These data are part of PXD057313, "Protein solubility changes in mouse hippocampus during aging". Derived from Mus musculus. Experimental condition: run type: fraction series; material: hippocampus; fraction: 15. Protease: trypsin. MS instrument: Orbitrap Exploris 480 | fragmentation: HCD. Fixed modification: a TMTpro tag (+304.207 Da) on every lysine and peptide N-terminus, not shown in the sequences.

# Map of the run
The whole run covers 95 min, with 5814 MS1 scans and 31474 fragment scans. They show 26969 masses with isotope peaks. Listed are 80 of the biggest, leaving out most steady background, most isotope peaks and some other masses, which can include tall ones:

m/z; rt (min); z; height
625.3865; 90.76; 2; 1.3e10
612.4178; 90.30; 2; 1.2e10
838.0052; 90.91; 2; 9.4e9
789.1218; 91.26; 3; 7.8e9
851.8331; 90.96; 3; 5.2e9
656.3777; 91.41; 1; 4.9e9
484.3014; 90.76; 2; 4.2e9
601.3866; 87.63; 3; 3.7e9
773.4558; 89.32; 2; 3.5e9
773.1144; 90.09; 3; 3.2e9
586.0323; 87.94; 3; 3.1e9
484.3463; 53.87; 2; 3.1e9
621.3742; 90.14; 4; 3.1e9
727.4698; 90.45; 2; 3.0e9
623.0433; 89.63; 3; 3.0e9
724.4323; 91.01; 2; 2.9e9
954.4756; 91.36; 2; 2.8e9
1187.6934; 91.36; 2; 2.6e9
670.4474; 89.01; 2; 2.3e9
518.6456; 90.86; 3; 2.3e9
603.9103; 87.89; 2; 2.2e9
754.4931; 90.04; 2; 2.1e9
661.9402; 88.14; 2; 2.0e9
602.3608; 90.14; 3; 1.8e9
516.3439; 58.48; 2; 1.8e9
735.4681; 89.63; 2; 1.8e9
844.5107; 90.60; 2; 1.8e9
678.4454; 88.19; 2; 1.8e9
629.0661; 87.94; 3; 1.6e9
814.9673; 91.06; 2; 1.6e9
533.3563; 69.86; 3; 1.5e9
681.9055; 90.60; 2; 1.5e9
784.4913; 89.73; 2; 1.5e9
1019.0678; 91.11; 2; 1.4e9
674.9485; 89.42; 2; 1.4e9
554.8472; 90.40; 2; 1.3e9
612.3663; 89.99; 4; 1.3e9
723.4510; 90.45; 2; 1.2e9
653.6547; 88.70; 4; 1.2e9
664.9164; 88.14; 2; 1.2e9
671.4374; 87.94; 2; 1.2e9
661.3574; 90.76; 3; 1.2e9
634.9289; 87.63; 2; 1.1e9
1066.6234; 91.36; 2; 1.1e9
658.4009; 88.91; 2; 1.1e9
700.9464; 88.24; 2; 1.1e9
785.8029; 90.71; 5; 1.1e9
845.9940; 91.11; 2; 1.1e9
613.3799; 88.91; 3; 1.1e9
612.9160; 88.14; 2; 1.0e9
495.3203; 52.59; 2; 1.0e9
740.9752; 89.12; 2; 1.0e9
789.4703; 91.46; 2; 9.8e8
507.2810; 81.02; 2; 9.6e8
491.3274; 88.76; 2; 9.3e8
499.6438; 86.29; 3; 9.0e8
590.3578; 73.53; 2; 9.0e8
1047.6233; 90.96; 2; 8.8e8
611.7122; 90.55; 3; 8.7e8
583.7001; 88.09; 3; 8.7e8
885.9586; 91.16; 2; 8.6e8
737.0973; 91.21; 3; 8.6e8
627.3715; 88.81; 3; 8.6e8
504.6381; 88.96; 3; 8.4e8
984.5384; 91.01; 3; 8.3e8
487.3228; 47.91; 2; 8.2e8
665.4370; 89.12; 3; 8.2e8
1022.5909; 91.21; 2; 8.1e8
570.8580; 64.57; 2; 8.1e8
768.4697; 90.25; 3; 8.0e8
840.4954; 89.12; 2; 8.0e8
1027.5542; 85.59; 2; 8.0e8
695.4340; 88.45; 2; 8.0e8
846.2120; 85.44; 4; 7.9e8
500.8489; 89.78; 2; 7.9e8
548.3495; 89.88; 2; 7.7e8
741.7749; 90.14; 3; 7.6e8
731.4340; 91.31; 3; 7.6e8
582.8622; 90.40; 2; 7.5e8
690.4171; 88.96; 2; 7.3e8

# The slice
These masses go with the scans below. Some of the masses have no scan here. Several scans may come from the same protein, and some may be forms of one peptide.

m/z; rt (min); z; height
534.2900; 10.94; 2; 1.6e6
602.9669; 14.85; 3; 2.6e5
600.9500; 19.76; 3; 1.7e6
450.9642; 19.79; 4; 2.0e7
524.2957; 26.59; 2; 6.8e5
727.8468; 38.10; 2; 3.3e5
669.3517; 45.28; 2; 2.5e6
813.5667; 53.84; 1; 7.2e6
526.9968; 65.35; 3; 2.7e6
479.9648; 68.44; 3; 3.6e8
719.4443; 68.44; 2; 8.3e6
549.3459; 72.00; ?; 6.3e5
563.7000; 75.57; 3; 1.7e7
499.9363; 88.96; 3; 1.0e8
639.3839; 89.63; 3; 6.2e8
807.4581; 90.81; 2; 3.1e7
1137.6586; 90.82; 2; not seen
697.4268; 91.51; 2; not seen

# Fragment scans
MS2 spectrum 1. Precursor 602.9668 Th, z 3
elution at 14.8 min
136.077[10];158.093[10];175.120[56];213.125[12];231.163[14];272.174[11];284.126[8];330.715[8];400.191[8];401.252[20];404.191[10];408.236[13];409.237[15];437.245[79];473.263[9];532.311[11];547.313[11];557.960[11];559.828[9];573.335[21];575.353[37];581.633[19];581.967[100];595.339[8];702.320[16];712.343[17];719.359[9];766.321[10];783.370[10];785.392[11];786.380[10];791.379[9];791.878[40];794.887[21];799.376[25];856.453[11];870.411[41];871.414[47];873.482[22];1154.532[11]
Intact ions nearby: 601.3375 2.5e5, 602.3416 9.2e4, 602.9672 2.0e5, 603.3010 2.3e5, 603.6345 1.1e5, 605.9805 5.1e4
Interpretation: REPADAPGGGTGM[+15.9949]DR
How sure: highly likely, 90%
Other contenders: none in contention
Protein: Scaffold attachment factor B1 (Safb, D3YXK2)
Peak assignments:
* 437.245 = b5++
* 175.120 = y1+
* 870.411 = y10-CH4SO+
* 799.376 = y9-CH4SO+
* 873.482 = b5+
* 573.335 = b2-NH3+
* 581.633 = prec-CH4SO+++
* 702.320 = y8-CH4SO+
* 231.163 = b1++
* 856.453 = b5-NH3+
* 158.093 = y1-NH3+
* 766.321 = y8+
* 284.126 = int. PAD

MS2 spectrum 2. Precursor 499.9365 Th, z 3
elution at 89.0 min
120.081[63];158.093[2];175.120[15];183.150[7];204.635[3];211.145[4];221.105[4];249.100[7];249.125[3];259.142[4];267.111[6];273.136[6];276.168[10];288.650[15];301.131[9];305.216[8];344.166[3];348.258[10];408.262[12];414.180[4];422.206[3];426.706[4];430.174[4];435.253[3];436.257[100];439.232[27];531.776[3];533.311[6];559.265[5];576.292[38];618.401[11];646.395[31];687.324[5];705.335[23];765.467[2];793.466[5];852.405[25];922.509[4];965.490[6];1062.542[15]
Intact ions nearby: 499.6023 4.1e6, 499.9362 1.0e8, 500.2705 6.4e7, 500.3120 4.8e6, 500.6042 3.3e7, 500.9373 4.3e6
Interpretation: MPLFEHYTR
How sure: almost certain, 99%
Other contenders: none in contention
Protein: Cytosol aminopeptidase (Lap3, Q9CPY7)
Peak assignments:
* 436.257 = b1+
* 120.081 = immonium F
* 576.292 = y4+
* 646.395 = b3+
* 439.232 = y3+
* 852.405 = y6+
* 705.335 = y5+
* 1062.542 = y8+
* 175.120 = y1+
* 288.650 = y4++
* 408.262 = a1+
* 618.401 = a3+
* 276.168 = y2+
* 301.131 = int. HY
* 305.216 = cleaved tag
* 249.100 = int. EH-H2O
* 183.150 = int. PL-CO
* 533.311 = b2+
* 273.136 = int. HY-CO
* 965.490 = y7+
* 267.111 = int. EH
* 559.265 = y4-NH3+
* 687.324 = y5-H2O+
* 793.466 = b4+
* 426.706 = y6++
* 414.180 = int. FEH
* 259.142 = y2-NH3+
* 430.174 = int. EHY
* 211.145 = int. PL
* 922.509 = b5+
* 344.166 = y5-H2O++
* 531.776 = y8++
* 422.206 = y3-NH3+
* 765.467 = a4+
* 158.093 = y1-NH3+

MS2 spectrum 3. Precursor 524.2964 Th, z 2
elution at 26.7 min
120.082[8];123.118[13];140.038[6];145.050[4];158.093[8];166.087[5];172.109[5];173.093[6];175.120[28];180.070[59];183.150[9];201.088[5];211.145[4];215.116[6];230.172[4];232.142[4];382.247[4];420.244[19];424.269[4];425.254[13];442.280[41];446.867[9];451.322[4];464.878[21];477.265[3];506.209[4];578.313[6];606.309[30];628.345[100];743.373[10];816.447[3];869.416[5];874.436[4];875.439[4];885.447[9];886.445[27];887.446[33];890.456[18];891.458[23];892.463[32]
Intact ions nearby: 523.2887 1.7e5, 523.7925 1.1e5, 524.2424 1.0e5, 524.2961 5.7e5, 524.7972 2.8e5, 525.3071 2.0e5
Interpretation: DGEPGLR
How sure: more likely than not, 75%
Other contenders: DGEPLGR, less likely, 15%; something else, less likely, 10%
Protein: Collagen, type XXII, alpha 1 (Col22a1, E9Q7P1), if the peptide is right
Peak assignments (first sequence):
* 628.345 = y6+
* 442.280 = y4+
* 606.309 = b3+
* 175.120 = y1+
* 420.244 = b1+
* 425.254 = y4-NH3+
* 158.093 = y1-NH3+
* 578.313 = a3+
* 424.269 = y4-H2O+
* 477.265 = b2+

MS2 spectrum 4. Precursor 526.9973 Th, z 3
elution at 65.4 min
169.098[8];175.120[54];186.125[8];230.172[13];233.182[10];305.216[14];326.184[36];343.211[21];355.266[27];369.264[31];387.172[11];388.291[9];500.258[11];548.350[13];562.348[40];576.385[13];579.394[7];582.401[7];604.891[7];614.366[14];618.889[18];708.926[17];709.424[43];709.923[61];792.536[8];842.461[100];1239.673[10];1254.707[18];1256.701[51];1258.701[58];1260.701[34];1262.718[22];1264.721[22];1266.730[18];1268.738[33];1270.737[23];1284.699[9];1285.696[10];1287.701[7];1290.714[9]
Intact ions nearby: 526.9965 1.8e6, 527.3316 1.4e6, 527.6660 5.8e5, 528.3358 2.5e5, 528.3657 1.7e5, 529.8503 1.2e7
Interpretation: KPMSAIPAR
How sure: almost certain, 98%
Other contenders: none in contention
Protein: Ras-specific guanine nucleotide-releasing factor 1 (Rasgrf1, P27671)
Peak assignments:
* 842.461 = y8+
* 175.120 = y1+
* 562.348 = b5++
* 326.184 = y3-NH3+
* 369.264 = b1++
* 343.211 = y3+
* 618.889 = b6++
* 614.366 = y6+
* 305.216 = cleaved tag
* 387.172 = int. PMSA
* 500.258 = int. PMSAI

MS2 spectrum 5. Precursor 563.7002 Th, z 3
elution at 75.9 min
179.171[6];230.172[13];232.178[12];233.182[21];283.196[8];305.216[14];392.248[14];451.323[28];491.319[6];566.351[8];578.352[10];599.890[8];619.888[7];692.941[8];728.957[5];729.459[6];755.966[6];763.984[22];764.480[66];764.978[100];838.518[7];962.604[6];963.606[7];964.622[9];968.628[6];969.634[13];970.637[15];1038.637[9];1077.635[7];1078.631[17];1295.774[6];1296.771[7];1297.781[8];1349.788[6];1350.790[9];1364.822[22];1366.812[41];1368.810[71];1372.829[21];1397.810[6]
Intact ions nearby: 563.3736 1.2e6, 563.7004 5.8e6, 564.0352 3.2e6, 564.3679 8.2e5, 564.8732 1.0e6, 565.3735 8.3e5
Interpretation: SVSLKDK
How sure: more likely than not, 80%
Other contenders: SVSKIDK, less likely, 10%
Protein: Glutamate receptor ionotropic, NMDA 2B (Grin2b, Q01097), if the peptide is right
Peak assignments (first sequence):
* 451.323 = y1+
* 392.248 = b1+
* 305.216 = cleaved tag
* 578.352 = b3+
* 566.351 = y2+
* 599.890 = y5++
* 619.888 = b6++
* 491.319 = b2+

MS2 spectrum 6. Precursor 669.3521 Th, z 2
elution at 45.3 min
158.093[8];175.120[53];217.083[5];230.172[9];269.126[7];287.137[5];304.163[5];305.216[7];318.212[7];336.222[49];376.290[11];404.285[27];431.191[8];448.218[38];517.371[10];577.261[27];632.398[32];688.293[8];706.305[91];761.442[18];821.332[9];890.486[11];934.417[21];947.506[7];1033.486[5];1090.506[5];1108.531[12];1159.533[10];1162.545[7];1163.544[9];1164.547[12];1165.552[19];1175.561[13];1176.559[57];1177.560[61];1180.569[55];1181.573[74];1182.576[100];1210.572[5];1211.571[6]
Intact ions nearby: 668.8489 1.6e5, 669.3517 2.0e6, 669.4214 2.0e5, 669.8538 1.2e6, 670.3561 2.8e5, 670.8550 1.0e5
Interpretation: VLDEEGSER
How sure: almost certain, 99%
Other contenders: none in contention
Protein: 17S U2 SnRNP complex component HTATSF1 (Htatsf1, Q8BGC0)
Peak assignments:
* 706.305 = y6+
* 175.120 = y1+
* 448.218 = y4+
* 632.398 = b3+
* 577.261 = y5+
* 404.285 = b1+
* 934.417 = y8+
* 761.442 = b4+
* 890.486 = b5+
* 376.290 = a1+
* 517.371 = b2+
* 821.332 = y7+
* 688.293 = y6-H2O+
* 158.093 = y1-NH3+
* 431.191 = y4-NH3+
* 947.506 = b6+
* 305.216 = cleaved tag
* 304.163 = y2+
* 287.137 = y2-NH3+
* 217.083 = int. SE

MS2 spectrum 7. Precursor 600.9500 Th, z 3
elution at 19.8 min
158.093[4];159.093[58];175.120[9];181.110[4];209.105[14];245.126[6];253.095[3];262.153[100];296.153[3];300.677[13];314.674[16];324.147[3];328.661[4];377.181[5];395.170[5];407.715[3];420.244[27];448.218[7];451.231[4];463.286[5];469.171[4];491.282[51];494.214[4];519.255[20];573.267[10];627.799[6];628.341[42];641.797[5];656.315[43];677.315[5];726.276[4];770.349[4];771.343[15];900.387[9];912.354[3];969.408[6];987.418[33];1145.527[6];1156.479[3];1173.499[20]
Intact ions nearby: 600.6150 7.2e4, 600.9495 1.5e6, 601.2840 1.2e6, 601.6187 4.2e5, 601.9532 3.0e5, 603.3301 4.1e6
Interpretation: DAHWSEDHAADSR
How sure: almost certain, 99%
Other contenders: none in contention
Protein: ADP-ribose pyrophosphatase, mitochondrial (Nudt9, Q8BVU5)
Peak assignments:
* 262.153 = y2+
* 159.093 = immonium W
* 491.282 = b2+
* 656.315 = y6+
* 628.341 = b3+
* 987.418 = y9+
* 420.244 = b1+
* 519.255 = y5+
* 1173.499 = y10+
* 314.674 = b3++
* 771.343 = y7+
* 209.105 = int. AH
* 573.267 = b7++
* 900.387 = y8+
* 175.120 = y1+
* 448.218 = y4+
* 1145.527 = b7+
* 969.408 = y9-H2O+
* 245.126 = y2-NH3+
* 463.286 = a2+
* 395.170 = int. DHAA
* 377.181 = y3+
* 677.315 = b9++
* 641.797 = b8++
* 451.231 = b5++
* 328.661 = y6++
* 158.093 = y1-NH3+
* 770.349 = b11++
* 181.110 = int. AH-CO
* 494.214 = y9++
* 469.171 = int. SEDH
* 407.715 = b4++
* 296.153 = int. HW-CO
* 253.095 = int. DH
* 324.147 = int. HW
* 1156.479 = y10-NH3+

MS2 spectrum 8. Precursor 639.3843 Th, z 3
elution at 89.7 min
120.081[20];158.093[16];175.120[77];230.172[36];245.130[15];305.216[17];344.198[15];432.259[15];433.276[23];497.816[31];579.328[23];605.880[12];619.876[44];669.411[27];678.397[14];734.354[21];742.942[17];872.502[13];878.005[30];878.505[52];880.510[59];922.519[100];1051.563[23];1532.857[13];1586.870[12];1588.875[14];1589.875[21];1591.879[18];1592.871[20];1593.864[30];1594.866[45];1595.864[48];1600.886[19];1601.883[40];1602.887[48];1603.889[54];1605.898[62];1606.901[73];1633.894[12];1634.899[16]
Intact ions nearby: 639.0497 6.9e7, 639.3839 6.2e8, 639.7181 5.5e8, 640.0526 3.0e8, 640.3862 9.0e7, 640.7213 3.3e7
Interpretation: QKEPFVFASVR
How sure: almost certain, 99%
Other contenders: none in contention
Protein: Neurochondrin (Ncdn, Q9Z0E0)
Peak assignments:
* 922.519 = y8+
* 175.120 = y1+
* 619.876 = b5++
* 497.816 = b3++
* 669.411 = b6++
* 579.328 = y5+
* 1051.563 = y9+
* 433.276 = b1+
* 120.081 = immonium F
* 742.942 = b7++
* 305.216 = cleaved tag
* 158.093 = y1-NH3+
* 344.198 = y3-NH3+
* 432.259 = y4+
* 678.397 = y6+

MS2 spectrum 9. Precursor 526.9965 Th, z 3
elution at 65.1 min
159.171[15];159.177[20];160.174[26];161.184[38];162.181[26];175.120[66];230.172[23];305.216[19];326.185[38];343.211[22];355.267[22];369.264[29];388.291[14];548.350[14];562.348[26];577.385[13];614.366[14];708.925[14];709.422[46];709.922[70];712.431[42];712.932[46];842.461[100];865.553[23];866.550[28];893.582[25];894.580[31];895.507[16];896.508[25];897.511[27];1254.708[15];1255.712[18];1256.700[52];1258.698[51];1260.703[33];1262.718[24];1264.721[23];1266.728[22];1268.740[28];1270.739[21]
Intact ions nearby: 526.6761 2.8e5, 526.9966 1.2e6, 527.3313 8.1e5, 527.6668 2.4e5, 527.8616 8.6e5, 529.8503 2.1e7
The same precursor as scan 4 and at about the same time. Shared peaks include scan 4's b1++, b5++, y1+, y3+, y6+ and y8+.
Interpretation: KPMSAIPAR
How sure: almost certain, 98%
Other contenders: none in contention
Protein: Ras-specific guanine nucleotide-releasing factor 1 (Rasgrf1, P27671)
Peak assignments:
* 842.461 = y8+
* 175.120 = y1+
* 326.185 = y3-NH3+
* 369.264 = b1++
* 562.348 = b5++
* 343.211 = y3+
* 305.216 = cleaved tag
* 614.366 = y6+

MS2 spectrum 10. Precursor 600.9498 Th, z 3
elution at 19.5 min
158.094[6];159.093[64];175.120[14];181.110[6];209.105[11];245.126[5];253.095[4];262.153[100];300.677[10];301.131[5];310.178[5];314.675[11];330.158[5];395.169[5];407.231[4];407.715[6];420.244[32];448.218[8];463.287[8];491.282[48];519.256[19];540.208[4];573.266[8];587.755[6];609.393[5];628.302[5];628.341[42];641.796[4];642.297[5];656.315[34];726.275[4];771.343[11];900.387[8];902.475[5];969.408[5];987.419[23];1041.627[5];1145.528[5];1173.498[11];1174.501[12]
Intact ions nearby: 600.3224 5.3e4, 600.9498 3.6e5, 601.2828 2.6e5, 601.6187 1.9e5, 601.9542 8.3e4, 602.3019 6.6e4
The same precursor as scan 7 and at about the same time. The peaks in common include that scan's y2+, y4+, y5+, y6+, y7+, y8+, y9+ and y10+.
Interpretation: DAHWSEDHAADSR
How sure: almost certain, 99%
Other contenders: none in contention
Protein: ADP-ribose pyrophosphatase, mitochondrial (Nudt9, Q8BVU5)
Peak assignments:
* 262.153 = y2+
* 159.093 = immonium W
* 491.282 = b2+
* 628.341 = b3+
* 656.315 = y6+
* 420.244 = b1+
* 987.419 = y9+
* 519.256 = y5+
* 175.120 = y1+
* 1174.501 = y10+ isotope
* 314.675 = b3++
* 1173.498 = y10+
* 209.105 = int. AH
* 771.343 = y7+
* 900.387 = y8+
* 448.218 = y4+
* 573.266 = b7++
* 463.287 = a2+
* 407.715 = b4++
* 158.094 = y1-NH3+
* 181.110 = int. AH-CO
* 1145.528 = b7+
* 245.126 = y2-NH3+
* 395.169 = int. DHAA
* 642.297 = b8++ isotope
* 969.408 = y9-H2O+
* 253.095 = int. DH
* 641.796 = b8++

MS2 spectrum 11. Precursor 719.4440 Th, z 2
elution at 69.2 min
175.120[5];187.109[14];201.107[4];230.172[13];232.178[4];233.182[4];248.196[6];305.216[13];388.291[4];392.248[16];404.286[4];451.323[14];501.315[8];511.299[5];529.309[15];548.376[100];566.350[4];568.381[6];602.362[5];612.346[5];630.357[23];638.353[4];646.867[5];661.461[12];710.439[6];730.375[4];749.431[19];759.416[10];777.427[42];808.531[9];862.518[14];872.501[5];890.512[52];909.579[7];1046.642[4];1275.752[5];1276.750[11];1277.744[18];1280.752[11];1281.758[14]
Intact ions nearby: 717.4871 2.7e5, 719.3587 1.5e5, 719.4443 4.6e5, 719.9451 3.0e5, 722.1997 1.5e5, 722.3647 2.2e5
Interpretation: SHTFLPK
How sure: almost certain, 99%
Other contenders: none in contention
Protein: 2',3'-cyclic-nucleotide 3'-phosphodiesterase (Cnp, P16330)
Peak assignments:
* 548.376 = y2+
* 890.512 = b5+
* 777.427 = b4+
* 630.357 = b3+
* 749.431 = a4+
* 392.248 = b1+
* 529.309 = b2+
* 862.518 = a5+
* 451.323 = y1+
* 305.216 = cleaved tag
* 661.461 = y3+
* 759.416 = b4-H2O+
* 808.531 = y4+
* 501.315 = a2+
* 909.579 = y5+
* 710.439 = prec-H2O++
* 511.299 = b2-H2O+
* 872.501 = b5-H2O+
* 612.346 = b3-H2O+
* 602.362 = a3+
* 1046.642 = y6+

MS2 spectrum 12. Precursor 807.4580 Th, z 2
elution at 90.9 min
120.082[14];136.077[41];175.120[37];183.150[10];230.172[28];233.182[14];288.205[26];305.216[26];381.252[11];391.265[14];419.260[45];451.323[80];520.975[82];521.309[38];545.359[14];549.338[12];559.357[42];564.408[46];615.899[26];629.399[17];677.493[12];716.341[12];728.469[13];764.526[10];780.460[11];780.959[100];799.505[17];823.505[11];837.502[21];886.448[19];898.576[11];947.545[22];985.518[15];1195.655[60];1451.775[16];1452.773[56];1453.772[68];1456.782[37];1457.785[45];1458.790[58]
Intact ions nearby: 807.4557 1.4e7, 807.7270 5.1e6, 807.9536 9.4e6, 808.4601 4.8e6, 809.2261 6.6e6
Interpretation: NPLVAVYYTNR
How sure: almost certain, 99%
Other contenders: none in contention
Protein: E3 ubiquitin-protein ligase CHIP (Stub1, Q9WUD1)
Peak assignments:
* 1195.655 = y10+
* 419.260 = b1+
* 136.077 = immonium Y
* 175.120 = y1+
* 305.216 = cleaved tag
* 886.448 = y7+
* 629.399 = b3+
* 799.505 = b5+
* 985.518 = y8+
* 391.265 = a1+
* 728.469 = b4+
* 716.341 = y5+
* 381.252 = int. PLVA
* 898.576 = b6+

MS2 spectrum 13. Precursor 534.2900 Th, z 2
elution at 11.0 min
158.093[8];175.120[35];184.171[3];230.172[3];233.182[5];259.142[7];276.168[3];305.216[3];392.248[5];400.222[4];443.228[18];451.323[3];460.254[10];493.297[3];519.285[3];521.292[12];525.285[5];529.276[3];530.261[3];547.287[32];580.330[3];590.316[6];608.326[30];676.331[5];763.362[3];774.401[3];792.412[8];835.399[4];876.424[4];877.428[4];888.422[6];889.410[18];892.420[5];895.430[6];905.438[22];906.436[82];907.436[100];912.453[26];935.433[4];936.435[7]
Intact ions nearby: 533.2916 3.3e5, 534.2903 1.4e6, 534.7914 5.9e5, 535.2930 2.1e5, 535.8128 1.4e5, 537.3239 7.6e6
Interpretation: SESPSTR
How sure: highly likely, 95%
Other contenders: none in contention
Protein: Scaffold attachment factor B1 (Safb, D3YXK2) (or a close relative)
Peak assignments:
* 175.120 = y1+
* 547.287 = y5+
* 608.326 = b3+
* 443.228 = y4-NH3+
* 521.292 = b2+
* 460.254 = y4+
* 158.093 = y1-NH3+
* 792.412 = b5+
* 259.142 = y2-NH3+
* 590.316 = b3-H2O+
* 525.285 = prec-H2O++
* 392.248 = b1+
* 676.331 = y6+
* 276.168 = y2+
* 774.401 = b5-H2O+
* 580.330 = a3+
* 530.261 = y5-NH3+
* 493.297 = a2+
* 305.216 = cleaved tag
* 529.276 = y5-H2O+

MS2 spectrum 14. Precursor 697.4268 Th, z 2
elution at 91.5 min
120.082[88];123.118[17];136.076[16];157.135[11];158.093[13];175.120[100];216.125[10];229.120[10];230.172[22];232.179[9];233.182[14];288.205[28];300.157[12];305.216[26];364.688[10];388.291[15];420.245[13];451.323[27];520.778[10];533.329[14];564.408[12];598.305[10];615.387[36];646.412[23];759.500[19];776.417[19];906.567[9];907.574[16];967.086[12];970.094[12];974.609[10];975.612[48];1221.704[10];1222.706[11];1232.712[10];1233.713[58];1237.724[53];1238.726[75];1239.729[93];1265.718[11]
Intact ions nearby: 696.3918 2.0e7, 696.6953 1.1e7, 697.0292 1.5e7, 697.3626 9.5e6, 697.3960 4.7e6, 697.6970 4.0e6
Interpretation: DLLLFLAER
How sure: almost certain, 99%
Other contenders: none in contention
Protein: Coiled-coil domain-containing protein 22 (Ccdc22, Q9JIG7)
Peak assignments:
* 175.120 = y1+
* 120.082 = immonium F
* 305.216 = cleaved tag
* 646.412 = b3+
* 759.500 = b4+
* 533.329 = b2+
* 420.245 = b1+
* 158.093 = y1-NH3+
* 974.609 = y8+
* 906.567 = b5+

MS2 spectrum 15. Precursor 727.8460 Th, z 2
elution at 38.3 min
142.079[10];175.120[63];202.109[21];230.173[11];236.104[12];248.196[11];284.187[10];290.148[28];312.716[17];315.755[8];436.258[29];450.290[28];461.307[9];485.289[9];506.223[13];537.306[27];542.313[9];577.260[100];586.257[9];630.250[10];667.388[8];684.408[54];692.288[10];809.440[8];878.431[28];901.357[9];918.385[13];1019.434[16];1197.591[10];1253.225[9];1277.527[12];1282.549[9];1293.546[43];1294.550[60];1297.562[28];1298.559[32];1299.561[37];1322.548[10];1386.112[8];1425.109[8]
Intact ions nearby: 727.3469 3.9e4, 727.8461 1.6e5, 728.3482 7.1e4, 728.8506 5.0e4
Interpretation: MTPEDASEDR
How sure: almost certain, 99%
Other contenders: none in contention
Protein: Processing of 1, ribonuclease P/MRP family, (S. cerevisiae) (Pop1, Q8K205)
Peak assignments:
* 577.260 = y5+
* 175.120 = y1+
* 436.258 = b1+
* 878.431 = b5+
* 290.148 = y2+
* 537.306 = b2+
* 1019.434 = y9+
* 506.223 = y4+
* 918.385 = y8+
* 692.288 = y6+
* 901.357 = y8-NH3+

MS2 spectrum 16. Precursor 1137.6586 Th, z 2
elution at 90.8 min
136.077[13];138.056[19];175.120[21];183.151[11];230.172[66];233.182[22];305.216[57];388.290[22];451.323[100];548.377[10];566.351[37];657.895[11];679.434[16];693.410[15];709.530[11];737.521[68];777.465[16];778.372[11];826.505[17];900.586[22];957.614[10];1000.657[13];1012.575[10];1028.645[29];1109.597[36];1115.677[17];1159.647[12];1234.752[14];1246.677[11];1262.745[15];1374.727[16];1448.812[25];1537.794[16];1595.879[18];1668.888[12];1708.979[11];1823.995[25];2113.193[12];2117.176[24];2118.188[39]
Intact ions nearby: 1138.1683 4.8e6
Interpretation: KYGASFGEFIDK
How sure: almost certain, 99%
Other contenders: none in contention
Protein: ATP synthase peripheral stalk subunit b, mitochondrial (Atp5pb, Q9CQQ7)
Peak assignments:
* 451.323 = y1+
* 737.521 = b1+
* 305.216 = cleaved tag
* 566.351 = y2+
* 1028.645 = b4+
* 1823.995 = b11+
* 1448.812 = b8+
* 900.586 = b2+
* 1595.879 = b9+
* 1115.677 = b5+
* 826.505 = y4+
* 679.434 = y3+
* 1537.794 = y11+
* 1374.727 = y10+
* 1262.745 = b6+
* 1234.752 = a6+
* 1000.657 = a4+
* 136.077 = immonium Y
* 1159.647 = y7+
* 709.530 = a1+
* 1708.979 = b10+
* 1246.677 = y8+
* 1012.575 = y6+
* 957.614 = b3+

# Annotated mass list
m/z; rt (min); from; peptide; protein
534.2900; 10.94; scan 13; SESPSTR; Safb (or a close relative)
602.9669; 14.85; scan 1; REPADAPGGGTGM[+15.9949]DR; Safb
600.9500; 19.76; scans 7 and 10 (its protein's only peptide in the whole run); DAHWSEDHAADSR; Nudt9 (rests on one peptide)
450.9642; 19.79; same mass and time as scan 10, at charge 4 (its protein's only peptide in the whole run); DAHWSEDHAADSR; Nudt9 (rests on one peptide)
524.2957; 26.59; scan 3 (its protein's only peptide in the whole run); DGEPGLR (uncertain); Col22a1, if the peptide is right (rests on one peptide)
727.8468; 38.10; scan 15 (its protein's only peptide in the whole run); MTPEDASEDR; Pop1 (rests on one peptide)
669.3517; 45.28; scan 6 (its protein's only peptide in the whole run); VLDEEGSER; Htatsf1 (rests on one peptide)
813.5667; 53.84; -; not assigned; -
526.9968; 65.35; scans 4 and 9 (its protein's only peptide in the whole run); KPMSAIPAR; Rasgrf1 (rests on one peptide)
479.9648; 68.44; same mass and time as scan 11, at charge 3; SHTFLPK; Cnp
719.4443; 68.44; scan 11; SHTFLPK; Cnp
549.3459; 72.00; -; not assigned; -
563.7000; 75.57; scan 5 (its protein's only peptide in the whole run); SVSLKDK (uncertain); Grin2b, if the peptide is right (rests on one peptide)
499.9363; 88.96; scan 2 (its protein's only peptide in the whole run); MPLFEHYTR; Lap3 (rests on one peptide)
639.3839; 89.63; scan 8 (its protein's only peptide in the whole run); QKEPFVFASVR; Ncdn (rests on one peptide)
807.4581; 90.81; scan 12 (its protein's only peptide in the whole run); NPLVAVYYTNR; Stub1 (rests on one peptide)
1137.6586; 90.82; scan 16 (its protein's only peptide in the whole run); KYGASFGEFIDK; Atp5pb (rests on one peptide)
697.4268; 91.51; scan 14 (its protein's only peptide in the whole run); DLLLFLAER; Ccdc22 (rests on one peptide)

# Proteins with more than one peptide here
- Scans 1 and 13: 2 peptides of Scaffold attachment factor B1 (Safb, D3YXK2). These scans cover residues 296-302 and 317-331 of its 937 residues. 1 of the peptides could also come from a close relative.